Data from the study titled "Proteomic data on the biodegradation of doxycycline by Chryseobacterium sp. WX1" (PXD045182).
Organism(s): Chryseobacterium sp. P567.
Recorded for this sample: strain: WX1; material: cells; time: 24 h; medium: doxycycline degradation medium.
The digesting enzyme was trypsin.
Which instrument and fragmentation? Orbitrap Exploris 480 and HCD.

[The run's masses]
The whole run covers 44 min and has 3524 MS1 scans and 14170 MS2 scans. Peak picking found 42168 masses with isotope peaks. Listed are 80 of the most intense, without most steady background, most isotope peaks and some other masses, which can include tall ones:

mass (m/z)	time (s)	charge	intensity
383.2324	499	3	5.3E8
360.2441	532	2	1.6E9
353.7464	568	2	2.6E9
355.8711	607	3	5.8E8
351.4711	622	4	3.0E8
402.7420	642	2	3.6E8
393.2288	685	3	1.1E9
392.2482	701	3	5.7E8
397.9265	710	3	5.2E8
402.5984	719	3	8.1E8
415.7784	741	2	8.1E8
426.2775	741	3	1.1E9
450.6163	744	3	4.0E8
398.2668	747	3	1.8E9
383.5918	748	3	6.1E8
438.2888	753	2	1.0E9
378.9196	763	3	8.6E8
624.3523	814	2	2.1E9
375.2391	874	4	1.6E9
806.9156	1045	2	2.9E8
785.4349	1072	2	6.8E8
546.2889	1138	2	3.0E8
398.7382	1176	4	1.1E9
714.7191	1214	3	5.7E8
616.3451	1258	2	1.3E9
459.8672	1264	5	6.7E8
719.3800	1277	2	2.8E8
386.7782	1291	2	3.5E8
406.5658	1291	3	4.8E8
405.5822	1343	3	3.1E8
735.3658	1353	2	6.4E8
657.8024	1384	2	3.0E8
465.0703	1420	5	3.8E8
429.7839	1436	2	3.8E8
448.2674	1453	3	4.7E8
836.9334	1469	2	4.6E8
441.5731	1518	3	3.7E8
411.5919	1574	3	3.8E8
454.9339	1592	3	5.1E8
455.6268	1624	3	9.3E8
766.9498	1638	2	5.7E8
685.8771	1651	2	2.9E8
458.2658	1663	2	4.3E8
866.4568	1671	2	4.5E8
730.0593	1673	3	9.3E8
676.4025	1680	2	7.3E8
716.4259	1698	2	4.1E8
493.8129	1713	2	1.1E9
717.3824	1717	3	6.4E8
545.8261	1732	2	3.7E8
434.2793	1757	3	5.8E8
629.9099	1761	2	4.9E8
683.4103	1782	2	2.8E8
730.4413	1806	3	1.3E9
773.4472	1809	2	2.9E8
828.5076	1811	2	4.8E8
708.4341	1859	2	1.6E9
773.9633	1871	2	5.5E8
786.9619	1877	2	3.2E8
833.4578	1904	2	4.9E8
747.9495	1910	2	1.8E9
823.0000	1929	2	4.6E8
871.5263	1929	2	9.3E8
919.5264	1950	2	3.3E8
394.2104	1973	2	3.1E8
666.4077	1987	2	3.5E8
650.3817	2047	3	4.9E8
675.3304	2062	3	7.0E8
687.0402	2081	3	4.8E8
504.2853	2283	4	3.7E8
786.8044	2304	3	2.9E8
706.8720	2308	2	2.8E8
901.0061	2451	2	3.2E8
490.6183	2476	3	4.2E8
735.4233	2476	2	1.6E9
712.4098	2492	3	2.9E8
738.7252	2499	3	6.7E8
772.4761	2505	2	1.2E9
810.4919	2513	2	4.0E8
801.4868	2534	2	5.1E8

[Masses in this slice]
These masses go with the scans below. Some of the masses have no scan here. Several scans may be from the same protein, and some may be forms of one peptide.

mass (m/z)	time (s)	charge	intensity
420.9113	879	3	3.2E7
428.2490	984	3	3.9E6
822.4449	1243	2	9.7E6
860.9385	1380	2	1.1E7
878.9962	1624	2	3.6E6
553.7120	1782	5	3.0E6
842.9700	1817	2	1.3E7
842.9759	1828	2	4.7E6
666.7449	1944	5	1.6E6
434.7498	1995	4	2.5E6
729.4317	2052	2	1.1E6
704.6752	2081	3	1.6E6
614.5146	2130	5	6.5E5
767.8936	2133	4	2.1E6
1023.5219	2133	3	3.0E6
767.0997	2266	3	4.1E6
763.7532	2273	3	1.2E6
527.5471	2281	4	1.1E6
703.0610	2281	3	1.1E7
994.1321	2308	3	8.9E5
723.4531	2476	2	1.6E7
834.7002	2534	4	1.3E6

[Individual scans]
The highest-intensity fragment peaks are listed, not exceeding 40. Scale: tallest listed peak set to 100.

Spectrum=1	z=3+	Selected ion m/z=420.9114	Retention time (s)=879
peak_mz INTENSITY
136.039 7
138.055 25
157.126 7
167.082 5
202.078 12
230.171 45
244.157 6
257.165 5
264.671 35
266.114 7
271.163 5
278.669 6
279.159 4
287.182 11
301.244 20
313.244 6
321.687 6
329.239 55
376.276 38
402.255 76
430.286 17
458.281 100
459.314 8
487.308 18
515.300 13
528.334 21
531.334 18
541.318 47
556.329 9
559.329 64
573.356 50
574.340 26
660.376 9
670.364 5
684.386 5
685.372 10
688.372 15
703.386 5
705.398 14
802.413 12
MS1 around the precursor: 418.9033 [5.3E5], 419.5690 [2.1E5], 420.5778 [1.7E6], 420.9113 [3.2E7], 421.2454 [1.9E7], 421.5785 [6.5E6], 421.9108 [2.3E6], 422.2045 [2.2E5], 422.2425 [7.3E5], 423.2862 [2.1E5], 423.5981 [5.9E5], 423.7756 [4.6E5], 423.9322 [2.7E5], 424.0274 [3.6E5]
Fragment assignments: {"y1 +K[TMT6plex]": 376.276, "y2 +T[Dehydrated]": 459.314, "y3 +N": 573.356, "y3^2+": 287.182, "b1 +[TMT6plex]-V": 329.239, "b2 +E": 458.281, "b3 +T": 559.329, "b4 +E": 688.372, "b5 +N": 802.413, "y3-NH3": 556.329, "y3-NH3^2+": 278.669, "y4-H2O": 684.386, "y4-NH3": 685.372, "b3-H2O": 541.318, "b4-H2O": 670.364, "a1": 301.244, "a2": 430.286, "a3": 531.334, "a4": 660.376, "cleaved tag": 230.171}
Suggested sequence: [TMT6plex]-VETENT[Dehydrated]K[TMT6plex] (prob. 90%)
Protein: Ribosome-recycling factor (frr, A0A411DTN5, Chryseobacterium indologenes)

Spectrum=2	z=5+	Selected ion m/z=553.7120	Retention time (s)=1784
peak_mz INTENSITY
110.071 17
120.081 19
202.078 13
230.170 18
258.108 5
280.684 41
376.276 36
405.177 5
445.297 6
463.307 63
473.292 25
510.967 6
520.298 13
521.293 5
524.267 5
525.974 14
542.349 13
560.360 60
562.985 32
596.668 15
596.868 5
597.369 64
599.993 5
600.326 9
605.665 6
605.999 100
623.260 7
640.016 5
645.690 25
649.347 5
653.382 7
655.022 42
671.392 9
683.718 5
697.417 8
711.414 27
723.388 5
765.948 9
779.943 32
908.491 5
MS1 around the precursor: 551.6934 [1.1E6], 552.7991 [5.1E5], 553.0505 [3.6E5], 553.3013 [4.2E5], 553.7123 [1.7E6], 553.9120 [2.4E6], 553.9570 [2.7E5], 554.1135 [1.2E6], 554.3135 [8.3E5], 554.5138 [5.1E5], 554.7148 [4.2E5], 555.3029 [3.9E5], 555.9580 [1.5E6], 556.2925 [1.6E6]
Fragment assignments: {"y1 +K[TMT6plex]": 376.276, "y2 +S": 463.307, "y3 +P": 560.360, "y3^2+": 280.684, "b2 +[TMT6plex]-YQ": 521.293, "b4 +TT": 723.388, "b6^2+ +LK[TMT6plex]": 597.369, "b8^2+ +PM": 711.414, "b9^2+ +H": 779.943, "b9^3+": 520.298, "b10^3+ +Q": 562.985, "b11^2+ +E": 908.491, "b11^3+": 605.999, "b12^3+ +F": 655.022, "y2-H2O": 445.297, "y3-H2O": 542.349, "y4-H2O": 671.392, "internal QE": 258.108, "internal QEF": 405.177, "internal PMHQE": 623.260, "imm(H)": 110.071, "imm(F)": 120.081, "cleaved tag": 230.170}
Suggested sequence: [TMT6plex]-YQTTLK[TMT6plex]PMHQEFIEPSK[TMT6plex] (prob. 99%)
Protein: Uridine kinase (EU348_02560, A0A411DI94, Chryseobacterium indologenes)

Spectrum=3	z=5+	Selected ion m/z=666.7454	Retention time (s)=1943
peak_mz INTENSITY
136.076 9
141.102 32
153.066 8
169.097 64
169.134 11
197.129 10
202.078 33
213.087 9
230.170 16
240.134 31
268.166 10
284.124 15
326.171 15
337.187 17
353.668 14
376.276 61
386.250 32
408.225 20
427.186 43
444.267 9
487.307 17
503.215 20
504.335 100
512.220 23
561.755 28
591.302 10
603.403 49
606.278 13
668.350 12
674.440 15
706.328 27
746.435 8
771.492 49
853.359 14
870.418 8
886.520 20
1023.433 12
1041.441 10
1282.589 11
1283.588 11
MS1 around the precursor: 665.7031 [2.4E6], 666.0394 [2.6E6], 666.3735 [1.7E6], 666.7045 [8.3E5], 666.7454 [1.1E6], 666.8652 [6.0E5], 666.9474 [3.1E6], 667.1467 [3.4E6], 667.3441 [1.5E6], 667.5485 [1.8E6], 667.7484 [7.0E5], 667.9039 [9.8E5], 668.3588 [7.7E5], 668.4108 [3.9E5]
Fragment assignments: {"y1 +K[TMT6plex]": 376.276, "y2 +Q": 504.335, "y3 +V": 603.403, "y4 +A": 674.440, "y5 +P": 771.492, "y5^2+": 386.250, "y6 +D": 886.520, "b2 +[TMT6plex]-DV": 444.267, "b3 +M[Oxidation]": 591.302, "b4 +D": 706.328, "b5 +M[Oxidation]": 853.359, "b7 +ST": 1041.441, "b10 +VAA": 1282.589, "y2-NH3": 487.307, "b7-H2O": 1023.433, "internal AP-CO": 141.102, "internal AP": 169.097, "internal PV-CO": 169.134, "internal PV": 197.129, "internal DP": 213.087, "internal AAP": 240.134, "internal APV": 268.166, "internal DPA": 284.124, "internal PVE": 326.171, "internal APAP": 337.187, "internal PAPAA": 408.225, "cleaved tag": 230.170, "b10 isotope": 1283.588}
Suggested sequence: [TMT6plex]-DVM[Oxidation]DM[Oxidation]STVAAPAPAAPVETASAVDPAVQK[TMT6plex] (prob. 90%)
Protein: BON domain-containing protein (EU348_04810, A0A411DJK4, Chryseobacterium indologenes)

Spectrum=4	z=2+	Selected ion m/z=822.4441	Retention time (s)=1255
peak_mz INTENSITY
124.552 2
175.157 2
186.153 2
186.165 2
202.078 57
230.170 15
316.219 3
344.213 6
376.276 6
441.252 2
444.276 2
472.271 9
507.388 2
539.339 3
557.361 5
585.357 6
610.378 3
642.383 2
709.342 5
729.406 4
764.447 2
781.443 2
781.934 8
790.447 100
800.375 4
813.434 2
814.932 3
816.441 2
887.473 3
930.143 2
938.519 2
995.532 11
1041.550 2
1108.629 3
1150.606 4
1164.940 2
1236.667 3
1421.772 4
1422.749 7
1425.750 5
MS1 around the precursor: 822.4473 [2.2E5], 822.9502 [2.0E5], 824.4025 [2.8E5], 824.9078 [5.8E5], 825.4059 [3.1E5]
Fragment assignments: {"y1 +K[TMT6plex]": 376.276, "y2 +Y": 539.339, "y3 +A": 610.378, "b1 +[TMT6plex]-N": 344.213, "b2 +Q": 472.271, "b3 +I": 585.357, "b4 +G": 642.383, "b5 +S": 729.406, "b6 +S": 816.441, "b7 +A": 887.473, "y5-CH4SO": 764.447, "y7-CH4SO": 938.519, "y8-CH4SO": 995.532, "b9-CH4SO": 1041.550, "a1": 316.219, "a2": 444.276, "a3": 557.361, "prec-CH4SO^2+": 790.447, "prec-H2O^2+": 813.434, "cleaved tag": 230.170}
Suggested sequence: [TMT6plex]-NQIGSSAM[Oxidation]AYK[TMT6plex] (prob. 99%)
Protein: Adenylosuccinate lyase (EU348_03110, A0A411DIM8, Chryseobacterium indologenes)

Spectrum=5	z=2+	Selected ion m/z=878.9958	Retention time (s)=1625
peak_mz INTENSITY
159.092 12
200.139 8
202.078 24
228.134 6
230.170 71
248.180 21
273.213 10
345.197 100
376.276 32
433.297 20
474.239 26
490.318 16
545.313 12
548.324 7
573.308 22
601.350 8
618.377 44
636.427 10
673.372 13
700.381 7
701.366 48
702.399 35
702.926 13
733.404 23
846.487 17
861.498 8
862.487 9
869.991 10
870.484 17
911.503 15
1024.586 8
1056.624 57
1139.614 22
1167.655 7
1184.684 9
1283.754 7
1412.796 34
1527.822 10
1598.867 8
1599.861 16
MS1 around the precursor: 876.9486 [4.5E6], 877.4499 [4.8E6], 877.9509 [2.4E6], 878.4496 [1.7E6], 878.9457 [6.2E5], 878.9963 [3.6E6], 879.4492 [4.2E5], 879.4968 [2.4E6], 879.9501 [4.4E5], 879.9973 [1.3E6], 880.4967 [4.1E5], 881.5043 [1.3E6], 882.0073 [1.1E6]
Fragment assignments: {"y1 +K[TMT6plex]": 376.276, "y2 +N": 490.318, "y3 +Q": 618.377, "y4 +D": 733.404, "y5 +I": 846.487, "y7 +PI": 1056.624, "y8 +Q": 1184.684, "y9 +V": 1283.754, "y10 +E": 1412.796, "b1 +[TMT6plex]-N[Deamidated]": 345.197, "b2 +E": 474.239, "b3 +V": 573.308, "b4 +Q": 701.366, "b6 +PI": 911.503, "b7 +I": 1024.586, "b8 +D": 1139.614, "y3-NH3": 601.350, "y8-NH3": 1167.655, "a3": 545.313, "a4": 673.372, "prec-H2O^2+": 869.991, "prec-NH3^2+": 870.484, "internal VQ-CO": 200.139, "internal VQ": 228.134, "cleaved tag": 230.170}
Suggested sequence: [TMT6plex]-N[Deamidated]EVQPIIDQNK[TMT6plex] (prob. 50%); or [TMT6plex]-N[Deamidated]EVQPILDQNK[TMT6plex] (prob. 50%)
Mass alone cannot separate the I and L versions.
Protein: Adenylosuccinate lyase (EU348_03110, A0A411DIM8, Chryseobacterium indologenes)

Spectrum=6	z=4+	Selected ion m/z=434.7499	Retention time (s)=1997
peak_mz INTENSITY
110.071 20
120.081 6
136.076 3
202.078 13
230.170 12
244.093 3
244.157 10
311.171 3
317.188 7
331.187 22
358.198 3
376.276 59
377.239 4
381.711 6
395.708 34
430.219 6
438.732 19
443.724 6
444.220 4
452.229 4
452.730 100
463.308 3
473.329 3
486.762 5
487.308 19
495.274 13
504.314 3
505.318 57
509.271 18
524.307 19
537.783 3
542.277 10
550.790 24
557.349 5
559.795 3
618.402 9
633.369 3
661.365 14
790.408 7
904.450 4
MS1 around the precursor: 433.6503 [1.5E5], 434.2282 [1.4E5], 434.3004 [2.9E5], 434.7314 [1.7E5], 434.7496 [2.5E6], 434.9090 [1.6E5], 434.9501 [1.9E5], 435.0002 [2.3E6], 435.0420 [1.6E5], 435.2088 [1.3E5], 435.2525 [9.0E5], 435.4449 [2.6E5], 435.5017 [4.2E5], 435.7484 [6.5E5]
Fragment assignments: {"y1 +K[TMT6plex]": 376.276, "y2 +E": 505.318, "y3 +I": 618.402, "b1 +[TMT6plex]-F": 377.239, "b2 +F": 524.307, "b3 +H": 661.365, "b3^2+": 331.187, "b4 +E": 790.408, "b4^2+": 395.708, "b5 +N": 904.450, "b5^2+": 452.730, "b6^2+ +L": 509.271, "b7^2+ +T": 559.795, "y2-H2O": 487.308, "y2-H2O^2+": 244.157, "b5-H2O^2+": 443.724, "b5-NH3^2+": 444.220, "b7-H2O^2+": 550.790, "a3": 633.369, "internal EN": 244.093, "imm(H)": 110.071, "imm(F)": 120.081, "cleaved tag": 230.170}
Suggested sequence: [TMT6plex]-FFHENLTIEK[TMT6plex] (prob. 99%)
Protein: NAD(P)H-dependent oxidoreductase subunit E (EU348_14195, A0A411DPP5, Chryseobacterium indologenes)

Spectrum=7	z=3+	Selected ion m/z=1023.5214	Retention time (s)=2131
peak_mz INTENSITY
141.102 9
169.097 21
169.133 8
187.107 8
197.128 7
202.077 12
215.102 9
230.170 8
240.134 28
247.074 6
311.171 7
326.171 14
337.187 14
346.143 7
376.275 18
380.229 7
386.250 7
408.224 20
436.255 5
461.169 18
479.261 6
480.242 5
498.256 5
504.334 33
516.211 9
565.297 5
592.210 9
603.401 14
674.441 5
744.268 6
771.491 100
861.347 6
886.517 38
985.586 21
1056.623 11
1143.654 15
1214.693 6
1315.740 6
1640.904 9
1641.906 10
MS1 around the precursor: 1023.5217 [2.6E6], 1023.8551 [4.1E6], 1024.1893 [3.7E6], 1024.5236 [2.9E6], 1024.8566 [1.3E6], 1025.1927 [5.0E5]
Relative to scan 3, the neutral mass is about 261.15 Da lighter. The peaks in common include that scan's y1, y2, y3, y4, y5, y5^2+ and y6. Shifted by that mass: that scan's b5 to 592.210.
Fragment assignments: {"y1 +K[TMT6plex]": 376.275, "y2 +Q": 504.334, "y3 +V": 603.401, "y4 +A": 674.441, "y5 +P": 771.491, "y5^2+": 386.250, "y6 +D": 886.517, "y7 +V": 985.586, "y8 +A": 1056.623, "y9 +S": 1143.654, "y10 +A": 1214.693, "y11 +T": 1315.740, "y14 +PVE": 1640.904, "b2 +DV": 215.102, "b3 +M": 346.143, "b4 +D": 461.169, "b5 +M": 592.210, "b8-H2O": 861.347, "a2": 187.107, "internal AP-CO": 141.102, "internal AP": 169.097, "internal PV-CO": 169.133, "internal PV": 197.128, "internal AAP": 240.134, "internal MD": 247.074, "internal AAPA": 311.171, "internal PVE": 326.171, "internal APAP": 337.187, "internal PAPAA": 408.224, "internal PAAPV": 436.255, "internal PVETA": 498.256, "internal PAAPVE": 565.297, "cleaved tag": 230.170, "y14 isotope": 1641.906}
Suggested sequence: DVMDMSTVAAPAPAAPVETASAVDPAVQK[TMT6plex] (prob. 99%)
Protein: BON domain-containing protein (EU348_04810, A0A411DJK4, Chryseobacterium indologenes)

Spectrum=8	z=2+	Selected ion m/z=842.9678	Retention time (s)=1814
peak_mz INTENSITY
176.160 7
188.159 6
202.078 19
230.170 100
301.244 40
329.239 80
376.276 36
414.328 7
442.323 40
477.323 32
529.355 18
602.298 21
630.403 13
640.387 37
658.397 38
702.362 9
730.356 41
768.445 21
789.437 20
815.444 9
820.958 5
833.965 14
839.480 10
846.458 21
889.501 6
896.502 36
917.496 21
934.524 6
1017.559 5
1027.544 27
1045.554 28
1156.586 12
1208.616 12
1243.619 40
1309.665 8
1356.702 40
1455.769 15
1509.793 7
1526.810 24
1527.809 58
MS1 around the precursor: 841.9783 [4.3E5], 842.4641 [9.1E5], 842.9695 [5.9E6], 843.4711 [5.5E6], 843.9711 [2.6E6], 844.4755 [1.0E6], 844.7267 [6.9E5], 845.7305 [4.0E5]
Fragment assignments: {"y1 +K[TMT6plex]": 376.276, "y2 +T": 477.323, "y3 +Y": 640.387, "y4 +Q": 768.445, "y5 +A": 839.480, "y6 +G": 896.502, "y7 +M": 1027.544, "y8 +E": 1156.586, "y9 +S": 1243.619, "y10 +I": 1356.702, "b1 +[TMT6plex]-V": 329.239, "b2 +I": 442.323, "b3 +S": 529.355, "b4 +E": 658.397, "b5 +M": 789.437, "b6 +G": 846.458, "b7 +A": 917.496, "b8 +Q": 1045.554, "b9 +Y": 1208.616, "b10 +T": 1309.665, "a1": 301.244, "a2": 414.328, "a4": 630.403, "a7": 889.501, "a8": 1017.559, "prec-H2O^2+": 833.965, "cleaved tag": 230.170}
Suggested sequence: [TMT6plex]-VISEMGAQYTK[TMT6plex] (prob. 99%)
Protein: Endonuclease (EU348_17625, A0A411DRA8, Chryseobacterium indologenes)

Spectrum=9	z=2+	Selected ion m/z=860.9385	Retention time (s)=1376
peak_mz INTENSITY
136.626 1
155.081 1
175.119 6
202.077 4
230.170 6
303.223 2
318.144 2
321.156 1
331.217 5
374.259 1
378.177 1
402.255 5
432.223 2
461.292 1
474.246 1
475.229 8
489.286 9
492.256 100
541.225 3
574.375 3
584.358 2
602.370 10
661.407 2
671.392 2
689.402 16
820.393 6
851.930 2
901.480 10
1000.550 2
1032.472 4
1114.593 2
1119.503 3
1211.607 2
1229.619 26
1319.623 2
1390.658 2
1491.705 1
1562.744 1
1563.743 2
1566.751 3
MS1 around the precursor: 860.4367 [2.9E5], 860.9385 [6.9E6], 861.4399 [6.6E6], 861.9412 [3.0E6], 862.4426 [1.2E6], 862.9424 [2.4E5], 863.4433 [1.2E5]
Fragment assignments: {"y1 +R": 175.119, "y4 +PGY": 492.256, "y7 +VND": 820.393, "y9 +PD": 1032.472, "y10 +S": 1119.503, "y12 +SL": 1319.623, "y13 +A": 1390.658, "b1 +[TMT6plex]-T": 331.217, "b2 +A": 402.255, "b3 +S": 489.286, "b4 +L": 602.370, "b5 +S": 689.402, "b7 +PD": 901.480, "b8 +V": 1000.550, "b9 +N": 1114.593, "b10 +D": 1229.619, "y2-NH3": 321.156, "y3-NH3": 378.177, "y4-H2O": 474.246, "y4-NH3": 475.229, "b4-H2O": 584.358, "b5-H2O": 671.392, "b10-H2O": 1211.607, "a1": 303.223, "a2": 374.259, "a3": 461.292, "a4": 574.375, "a5": 661.407, "prec-H2O^2+": 851.930, "internal PG": 155.081, "internal PGY": 318.144, "internal PDVND": 541.225, "cleaved tag": 230.170}
Suggested sequence: [TMT6plex]-TASLSPDVNDPGYR (prob. 99%)
Protein: Methionine synthase (EG352_17565, A0A4U8VNU1, Chryseobacterium indologenes)

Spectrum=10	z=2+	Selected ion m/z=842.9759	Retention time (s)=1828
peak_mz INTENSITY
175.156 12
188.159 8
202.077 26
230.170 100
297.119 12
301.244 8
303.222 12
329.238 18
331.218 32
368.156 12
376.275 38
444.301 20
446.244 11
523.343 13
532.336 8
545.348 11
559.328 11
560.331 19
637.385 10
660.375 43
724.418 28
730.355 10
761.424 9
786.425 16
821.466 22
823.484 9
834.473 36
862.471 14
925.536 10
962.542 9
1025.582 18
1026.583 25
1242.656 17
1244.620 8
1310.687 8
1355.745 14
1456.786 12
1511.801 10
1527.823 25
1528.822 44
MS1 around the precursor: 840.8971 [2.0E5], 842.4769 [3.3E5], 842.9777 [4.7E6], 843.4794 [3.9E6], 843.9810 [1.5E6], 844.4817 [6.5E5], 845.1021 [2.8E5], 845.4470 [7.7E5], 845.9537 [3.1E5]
Fragment assignments: {"y1 +K[TMT6plex]": 376.275, "b1 +[TMT6plex]-V": 329.238, "y5-H2O": 821.466, "a1": 301.244, "prec-NH3^2+": 834.473, "cleaved tag": 230.170}
Suggested sequence: [TMT6plex]-VISEMGAQYTK[TMT6plex] (prob. 50%); or [TMT6plex]-TINQSFNQFK[TMT6plex] (prob. 15%); or anything else (prob. 35%)
The evidence is split between these peptides.
Protein: Endonuclease (EU348_17625, A0A411DRA8, Chryseobacterium indologenes), if the peptide is right

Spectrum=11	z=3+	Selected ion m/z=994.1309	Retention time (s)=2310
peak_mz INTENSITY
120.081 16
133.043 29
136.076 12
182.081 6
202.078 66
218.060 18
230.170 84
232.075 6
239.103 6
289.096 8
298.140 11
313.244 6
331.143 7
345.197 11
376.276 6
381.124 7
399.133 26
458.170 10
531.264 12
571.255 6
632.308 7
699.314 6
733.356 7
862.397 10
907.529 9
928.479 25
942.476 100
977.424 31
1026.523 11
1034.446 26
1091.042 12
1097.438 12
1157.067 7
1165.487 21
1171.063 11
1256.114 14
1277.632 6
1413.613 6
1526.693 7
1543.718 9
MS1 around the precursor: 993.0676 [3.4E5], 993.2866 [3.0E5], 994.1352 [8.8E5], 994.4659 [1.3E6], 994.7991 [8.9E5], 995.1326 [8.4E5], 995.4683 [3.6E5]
Fragment assignments: {"y1 +Y": 182.081, "y2 +G": 239.103, "y3 +C[Carbamidomethyl]": 399.133, "y10": 1097.438, "b1 +[TMT6plex]-D": 345.197, "b3 +GE": 531.264, "b4 +T": 632.308, "b5 +T": 733.356, "b6 +E": 862.397, "b7 +D": 977.424, "b8 +G": 1034.446, "b9 +M": 1165.487, "b11 +FT": 1413.613, "b12 +L": 1526.693, "b13^2+ +K[TMT6plex]": 942.476, "b15^2+ +PA": 1026.523, "b16^2+ +E": 1091.042, "b17^2+ +C[Carbamidomethyl]": 1171.063, "b19^2+ +LG": 1256.114, "y3-H2O": 381.124, "internal C[Carbamidomethyl]G": 218.060, "internal AC[Carbamidomethyl]": 232.075, "internal GAC[Carbamidomethyl]": 289.096, "internal PAE": 298.140, "internal C[Carbamidomethyl]LG": 331.143, "internal PAEC[Carbamidomethyl]": 458.170, "internal PAEC[Carbamidomethyl]L": 571.255, "imm(F)": 120.081, "imm(C(cam))": 133.043, "imm(Y)": 136.076, "cleaved tag": 230.170}
Suggested sequence: [TMT6plex]-DGETTEDGMFTLK[TMT6plex]PAEC[Carbamidomethyl]LGAC[Carbamidomethyl]GY (prob. 99%)
Protein: NAD(P)H-dependent oxidoreductase subunit E (EU348_14195, A0A411DPP5, Chryseobacterium indologenes)

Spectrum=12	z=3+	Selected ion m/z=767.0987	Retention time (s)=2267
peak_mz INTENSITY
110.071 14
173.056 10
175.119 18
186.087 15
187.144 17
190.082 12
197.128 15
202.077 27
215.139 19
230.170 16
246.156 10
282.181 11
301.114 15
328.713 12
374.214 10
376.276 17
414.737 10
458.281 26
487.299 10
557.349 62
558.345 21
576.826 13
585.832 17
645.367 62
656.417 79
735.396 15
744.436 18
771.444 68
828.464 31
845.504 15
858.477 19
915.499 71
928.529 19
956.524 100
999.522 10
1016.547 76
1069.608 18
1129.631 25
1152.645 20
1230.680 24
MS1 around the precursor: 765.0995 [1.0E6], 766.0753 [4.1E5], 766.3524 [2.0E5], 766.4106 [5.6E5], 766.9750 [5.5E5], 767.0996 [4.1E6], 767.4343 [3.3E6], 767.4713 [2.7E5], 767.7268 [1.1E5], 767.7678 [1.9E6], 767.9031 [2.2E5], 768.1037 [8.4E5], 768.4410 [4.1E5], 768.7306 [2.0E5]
Fragment assignments: {"y1 +R": 175.119, "y2 +A": 246.156, "y3 +Q": 374.214, "y4 +L": 487.299, "y6 +SA": 645.367, "y7 +V": 744.436, "y8 +N": 858.477, "y9 +G": 915.499, "y10 +T": 1016.547, "y11 +L": 1129.631, "y12 +T": 1230.680, "b2 +[TMT6plex]-VE": 458.281, "b3 +V": 557.349, "b4 +V": 656.417, "b5 +N[Deamidated]": 771.444, "b6 +G": 828.464, "b7 +Q": 956.524, "b8 +L": 1069.608, "y10-NH3": 999.522, "b9-H2O": 1152.645, "a7": 928.529, "internal N[Deamidated]G": 173.056, "internal GQ": 186.087, "internal LT-CO": 187.144, "internal LT-H2O": 197.128, "internal LT": 215.139, "internal N[Deamidated]GQ": 301.114, "cleaved tag": 230.170}
Suggested sequence: [TMT6plex]-VEVVN[Deamidated]GQLTLTGNVSALQAR (prob. 99%)
Protein: BON domain-containing protein (EU348_04810, A0A411DJK4, Chryseobacterium indologenes)

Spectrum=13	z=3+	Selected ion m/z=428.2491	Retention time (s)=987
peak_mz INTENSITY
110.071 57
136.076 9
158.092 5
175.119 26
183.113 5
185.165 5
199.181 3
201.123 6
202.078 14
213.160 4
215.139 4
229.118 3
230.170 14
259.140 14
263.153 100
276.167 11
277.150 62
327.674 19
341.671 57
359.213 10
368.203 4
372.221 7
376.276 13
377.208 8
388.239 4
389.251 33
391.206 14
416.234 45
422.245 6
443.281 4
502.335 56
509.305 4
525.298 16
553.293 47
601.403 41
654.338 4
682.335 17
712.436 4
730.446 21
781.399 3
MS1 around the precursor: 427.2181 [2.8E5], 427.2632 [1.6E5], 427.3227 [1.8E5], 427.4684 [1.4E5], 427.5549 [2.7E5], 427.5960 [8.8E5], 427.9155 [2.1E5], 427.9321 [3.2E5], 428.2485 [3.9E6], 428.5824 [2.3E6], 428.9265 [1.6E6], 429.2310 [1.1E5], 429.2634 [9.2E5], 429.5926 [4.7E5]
Fragment assignments: {"y1 +R": 175.119, "y2 +T": 276.167, "y3 +L": 389.251, "y4 +I": 502.335, "y5 +V": 601.403, "y6 +E": 730.446, "b1 +[TMT6plex]-E": 359.213, "b2 +G": 416.234, "b3 +H": 553.293, "b3^2+": 277.150, "b4 +E": 682.335, "b4^2+": 341.671, "b5 +V": 781.399, "b5^2+": 391.206, "y1-NH3": 158.092, "y2-NH3": 259.140, "y3-NH3": 372.221, "y6-H2O": 712.436, "a2": 388.239, "a3": 525.298, "a4": 654.338, "prec-H2O^3+": 422.245, "internal VI-CO": 185.165, "internal EV-CO": 201.123, "internal VI": 213.160, "internal LT": 215.139, "internal EV": 229.118, "imm(H)": 110.071, "cleaved tag": 230.170}
Suggested sequence: [TMT6plex]-EGHEVILTR (prob. 99%)
Protein: Response regulator (EG352_02140, A0A4U8VU21, Chryseobacterium indologenes)

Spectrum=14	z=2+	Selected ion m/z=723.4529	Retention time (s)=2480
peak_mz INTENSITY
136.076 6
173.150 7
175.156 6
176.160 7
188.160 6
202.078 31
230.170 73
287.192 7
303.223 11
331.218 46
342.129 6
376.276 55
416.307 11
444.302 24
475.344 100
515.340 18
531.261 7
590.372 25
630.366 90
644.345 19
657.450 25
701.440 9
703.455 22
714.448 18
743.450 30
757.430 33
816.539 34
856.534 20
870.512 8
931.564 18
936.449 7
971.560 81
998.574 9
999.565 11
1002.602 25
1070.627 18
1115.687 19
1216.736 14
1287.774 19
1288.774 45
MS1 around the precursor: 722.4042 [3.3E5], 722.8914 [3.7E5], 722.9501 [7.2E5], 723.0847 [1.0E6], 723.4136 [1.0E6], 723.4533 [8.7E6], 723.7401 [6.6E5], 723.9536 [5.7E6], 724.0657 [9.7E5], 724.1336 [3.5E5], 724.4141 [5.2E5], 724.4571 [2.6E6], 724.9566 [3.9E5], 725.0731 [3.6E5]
Fragment assignments: {"y1 +K[TMT6plex]": 376.276, "y2 +V": 475.344, "y3 +D": 590.372, "y4 +L": 703.455, "y5 +I": 816.539, "y6 +D": 931.564, "y7 +A": 1002.602, "y8 +I": 1115.687, "b1 +[TMT6plex]-T": 331.218, "b2 +I": 444.302, "b3 +A": 515.340, "b4 +D": 630.366, "b5 +I": 743.450, "b6 +L": 856.534, "b7 +D": 971.560, "b8 +V": 1070.627, "a1": 303.223, "a2": 416.307, "prec-H2O^2+": 714.448, "cleaved tag": 230.170}
Suggested sequence: [TMT6plex]-TIADILDVK[TMT6plex] (prob. 99%)
Protein: ParB/RepB/Spo0J family partition protein (EG352_20925, A0A5R9PPI8, Chryseobacterium indologenes)

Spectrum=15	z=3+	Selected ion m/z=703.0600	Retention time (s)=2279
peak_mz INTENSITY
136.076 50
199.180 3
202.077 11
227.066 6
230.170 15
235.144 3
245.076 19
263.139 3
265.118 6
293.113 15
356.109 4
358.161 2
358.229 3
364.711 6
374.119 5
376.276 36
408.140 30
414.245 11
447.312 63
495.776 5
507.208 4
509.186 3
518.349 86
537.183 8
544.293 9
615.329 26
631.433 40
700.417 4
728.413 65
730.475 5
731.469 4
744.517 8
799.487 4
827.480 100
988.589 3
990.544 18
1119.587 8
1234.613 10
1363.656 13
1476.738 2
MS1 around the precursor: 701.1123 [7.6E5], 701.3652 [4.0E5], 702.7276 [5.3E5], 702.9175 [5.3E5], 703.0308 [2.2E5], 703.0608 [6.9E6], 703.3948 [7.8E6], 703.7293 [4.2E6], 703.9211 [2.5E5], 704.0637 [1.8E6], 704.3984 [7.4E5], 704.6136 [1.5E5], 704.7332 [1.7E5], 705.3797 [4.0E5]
Fragment assignments: {"y1 +K[TMT6plex]": 376.276, "y2 +A": 447.312, "y3 +A": 518.349, "y4 +I": 631.433, "y5 +L": 744.517, "y7 +DE": 988.589, "b1 +[TMT6plex]-Q": 358.229, "b3 +GE": 544.293, "b4 +A": 615.329, "b5 +L": 728.413, "b6 +V": 827.480, "b7 +Y": 990.544, "b8 +E": 1119.587, "b9 +D": 1234.613, "b10 +E": 1363.656, "b11 +L": 1476.738, "a5": 700.417, "a6": 799.487, "internal ED-H2O": 227.066, "internal VY-CO": 235.144, "internal ED": 245.076, "internal VY": 263.139, "internal YE-CO": 265.118, "internal YE": 293.113, "internal EDE-H2O": 356.109, "internal DEL": 358.161, "internal EDE": 374.119, "internal YED": 408.140, "internal VYED": 507.208, "internal YEDE": 537.183, "imm(Y)": 136.076, "cleaved tag": 230.170}
Suggested sequence: [TMT6plex]-QGEALVYEDELIAAK[TMT6plex] (prob. 99%)
Protein: Glucose-1-phosphate thymidylyltransferase (EU348_01515, A0A411DTS6, Chryseobacterium indologenes)

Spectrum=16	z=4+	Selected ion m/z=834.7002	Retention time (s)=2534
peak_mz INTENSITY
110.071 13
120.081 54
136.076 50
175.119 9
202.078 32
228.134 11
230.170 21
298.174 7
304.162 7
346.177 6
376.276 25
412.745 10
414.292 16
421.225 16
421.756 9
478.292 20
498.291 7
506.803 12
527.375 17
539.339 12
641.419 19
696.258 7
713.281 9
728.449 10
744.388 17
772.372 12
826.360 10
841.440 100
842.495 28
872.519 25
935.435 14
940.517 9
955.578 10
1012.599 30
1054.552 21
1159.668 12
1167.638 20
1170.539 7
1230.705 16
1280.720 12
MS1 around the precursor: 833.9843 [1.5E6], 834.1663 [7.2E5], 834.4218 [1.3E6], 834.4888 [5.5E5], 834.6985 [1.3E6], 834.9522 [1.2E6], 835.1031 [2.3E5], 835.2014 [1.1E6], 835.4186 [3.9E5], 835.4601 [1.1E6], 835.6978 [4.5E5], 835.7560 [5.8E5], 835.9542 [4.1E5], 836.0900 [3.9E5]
Fragment assignments: {"y1 +R": 175.119, "y2 +E": 304.162, "y6": 744.388, "y7 +P": 841.440, "y7^2+": 421.225, "y8 +V": 940.517, "y9 +N": 1054.552, "y10 +L": 1167.638, "y11 +I": 1280.720, "b2 +[TMT6plex]-AI": 414.292, "b3 +I": 527.375, "b4 +N": 641.419, "b5 +S": 728.449, "b6 +N": 842.495, "b7 +L": 955.578, "b8 +G": 1012.599, "b9 +F": 1159.668, "b10 +A": 1230.705, "internal IN": 228.134, "imm(F)": 120.081, "cleaved tag": 230.170}
Suggested sequence: [TMT6plex]-AIINSNLGFAPSNNGENIILNVPPLTEER (prob. 99%)
Protein: Ribosome-recycling factor (frr, A0A411DTN5, Chryseobacterium indologenes)

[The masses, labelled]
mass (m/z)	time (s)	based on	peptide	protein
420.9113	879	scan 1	[TMT6plex]-VETENT[Dehydrated]K[TMT6plex]	frr
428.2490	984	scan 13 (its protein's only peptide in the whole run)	[TMT6plex]-EGHEVILTR	Response regulator (A0A4U8VU21) (rests on one peptide)
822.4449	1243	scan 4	[TMT6plex]-NQIGSSAM[Oxidation]AYK[TMT6plex]	Adenylosuccinate lyase (A0A411DIM8)
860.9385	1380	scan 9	[TMT6plex]-TASLSPDVNDPGYR	Methionine synthase (A0A4U8VNU1)
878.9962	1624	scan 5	[TMT6plex]-N[Deamidated]EVQPIIDQNK[TMT6plex] (I or L uncertain)	Adenylosuccinate lyase (A0A411DIM8)
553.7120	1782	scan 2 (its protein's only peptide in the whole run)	[TMT6plex]-YQTTLK[TMT6plex]PMHQEFIEPSK[TMT6plex]	Uridine kinase (A0A411DI94) (rests on one peptide)
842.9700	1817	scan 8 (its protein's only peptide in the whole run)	[TMT6plex]-VISEMGAQYTK[TMT6plex]	Endonuclease (A0A411DRA8) (rests on one peptide)
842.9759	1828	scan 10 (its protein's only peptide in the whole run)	[TMT6plex]-VISEMGAQYTK[TMT6plex] (only a guess)	Endonuclease (A0A411DRA8), if the peptide is right (rests on one peptide)
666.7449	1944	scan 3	[TMT6plex]-DVM[Oxidation]DM[Oxidation]STVAAPAPAAPVETASAVDPAVQK[TMT6plex]	BON domain-containing protein (A0A411DJK4)
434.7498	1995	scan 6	[TMT6plex]-FFHENLTIEK[TMT6plex]	NAD(P)H-dependent oxidoreductase subunit E (A0A411DPP5)
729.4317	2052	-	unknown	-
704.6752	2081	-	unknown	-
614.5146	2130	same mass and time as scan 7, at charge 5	DVMDMSTVAAPAPAAPVETASAVDPAVQK[TMT6plex]	BON domain-containing protein (A0A411DJK4)
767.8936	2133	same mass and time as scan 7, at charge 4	DVMDMSTVAAPAPAAPVETASAVDPAVQK[TMT6plex]	BON domain-containing protein (A0A411DJK4)
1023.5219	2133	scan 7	DVMDMSTVAAPAPAAPVETASAVDPAVQK[TMT6plex]	BON domain-containing protein (A0A411DJK4)
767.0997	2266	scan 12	[TMT6plex]-VEVVN[Deamidated]GQLTLTGNVSALQAR	BON domain-containing protein (A0A411DJK4)
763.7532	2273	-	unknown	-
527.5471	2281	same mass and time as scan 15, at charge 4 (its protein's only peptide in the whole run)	[TMT6plex]-QGEALVYEDELIAAK[TMT6plex]	Glucose-1-phosphate thymidylyltransferase (A0A411DTS6) (rests on one peptide)
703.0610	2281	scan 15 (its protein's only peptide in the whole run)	[TMT6plex]-QGEALVYEDELIAAK[TMT6plex]	Glucose-1-phosphate thymidylyltransferase (A0A411DTS6) (rests on one peptide)
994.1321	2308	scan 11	[TMT6plex]-DGETTEDGMFTLK[TMT6plex]PAEC[Carbamidomethyl]LGAC[Carbamidomethyl]GY	NAD(P)H-dependent oxidoreductase subunit E (A0A411DPP5)
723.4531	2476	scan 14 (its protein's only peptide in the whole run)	[TMT6plex]-TIADILDVK[TMT6plex]	ParB/RepB/Spo0J family partition protein (A0A5R9PPI8) (rests on one peptide)
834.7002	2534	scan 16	[TMT6plex]-AIINSNLGFAPSNNGENIILNVPPLTEER	frr

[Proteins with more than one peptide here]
- Scans 1 and 16: 2 peptides of Ribosome-recycling factor (frr, A0A411DTN5, Chryseobacterium indologenes). These scans cover residues 83-111 and 121-127 of its 184 residues.
- Scans 3, 7 and 12: 2 peptides of BON domain-containing protein (EU348_04810, A0A411DJK4, Chryseobacterium indologenes). These scans cover residues 80-108 and 122-141 of its 162 residues.
- Scans 4 and 5: 2 peptides of Adenylosuccinate lyase (EU348_03110, A0A411DIM8, Chryseobacterium indologenes). These scans cover residues 276-286 and 454-464 of its 475 residues.
- Scans 6 and 11: 2 peptides of NAD(P)H-dependent oxidoreductase subunit E (EU348_14195, A0A411DPP5, Chryseobacterium indologenes). These scans cover residues 113-135 and 144-153 of its 169 residues.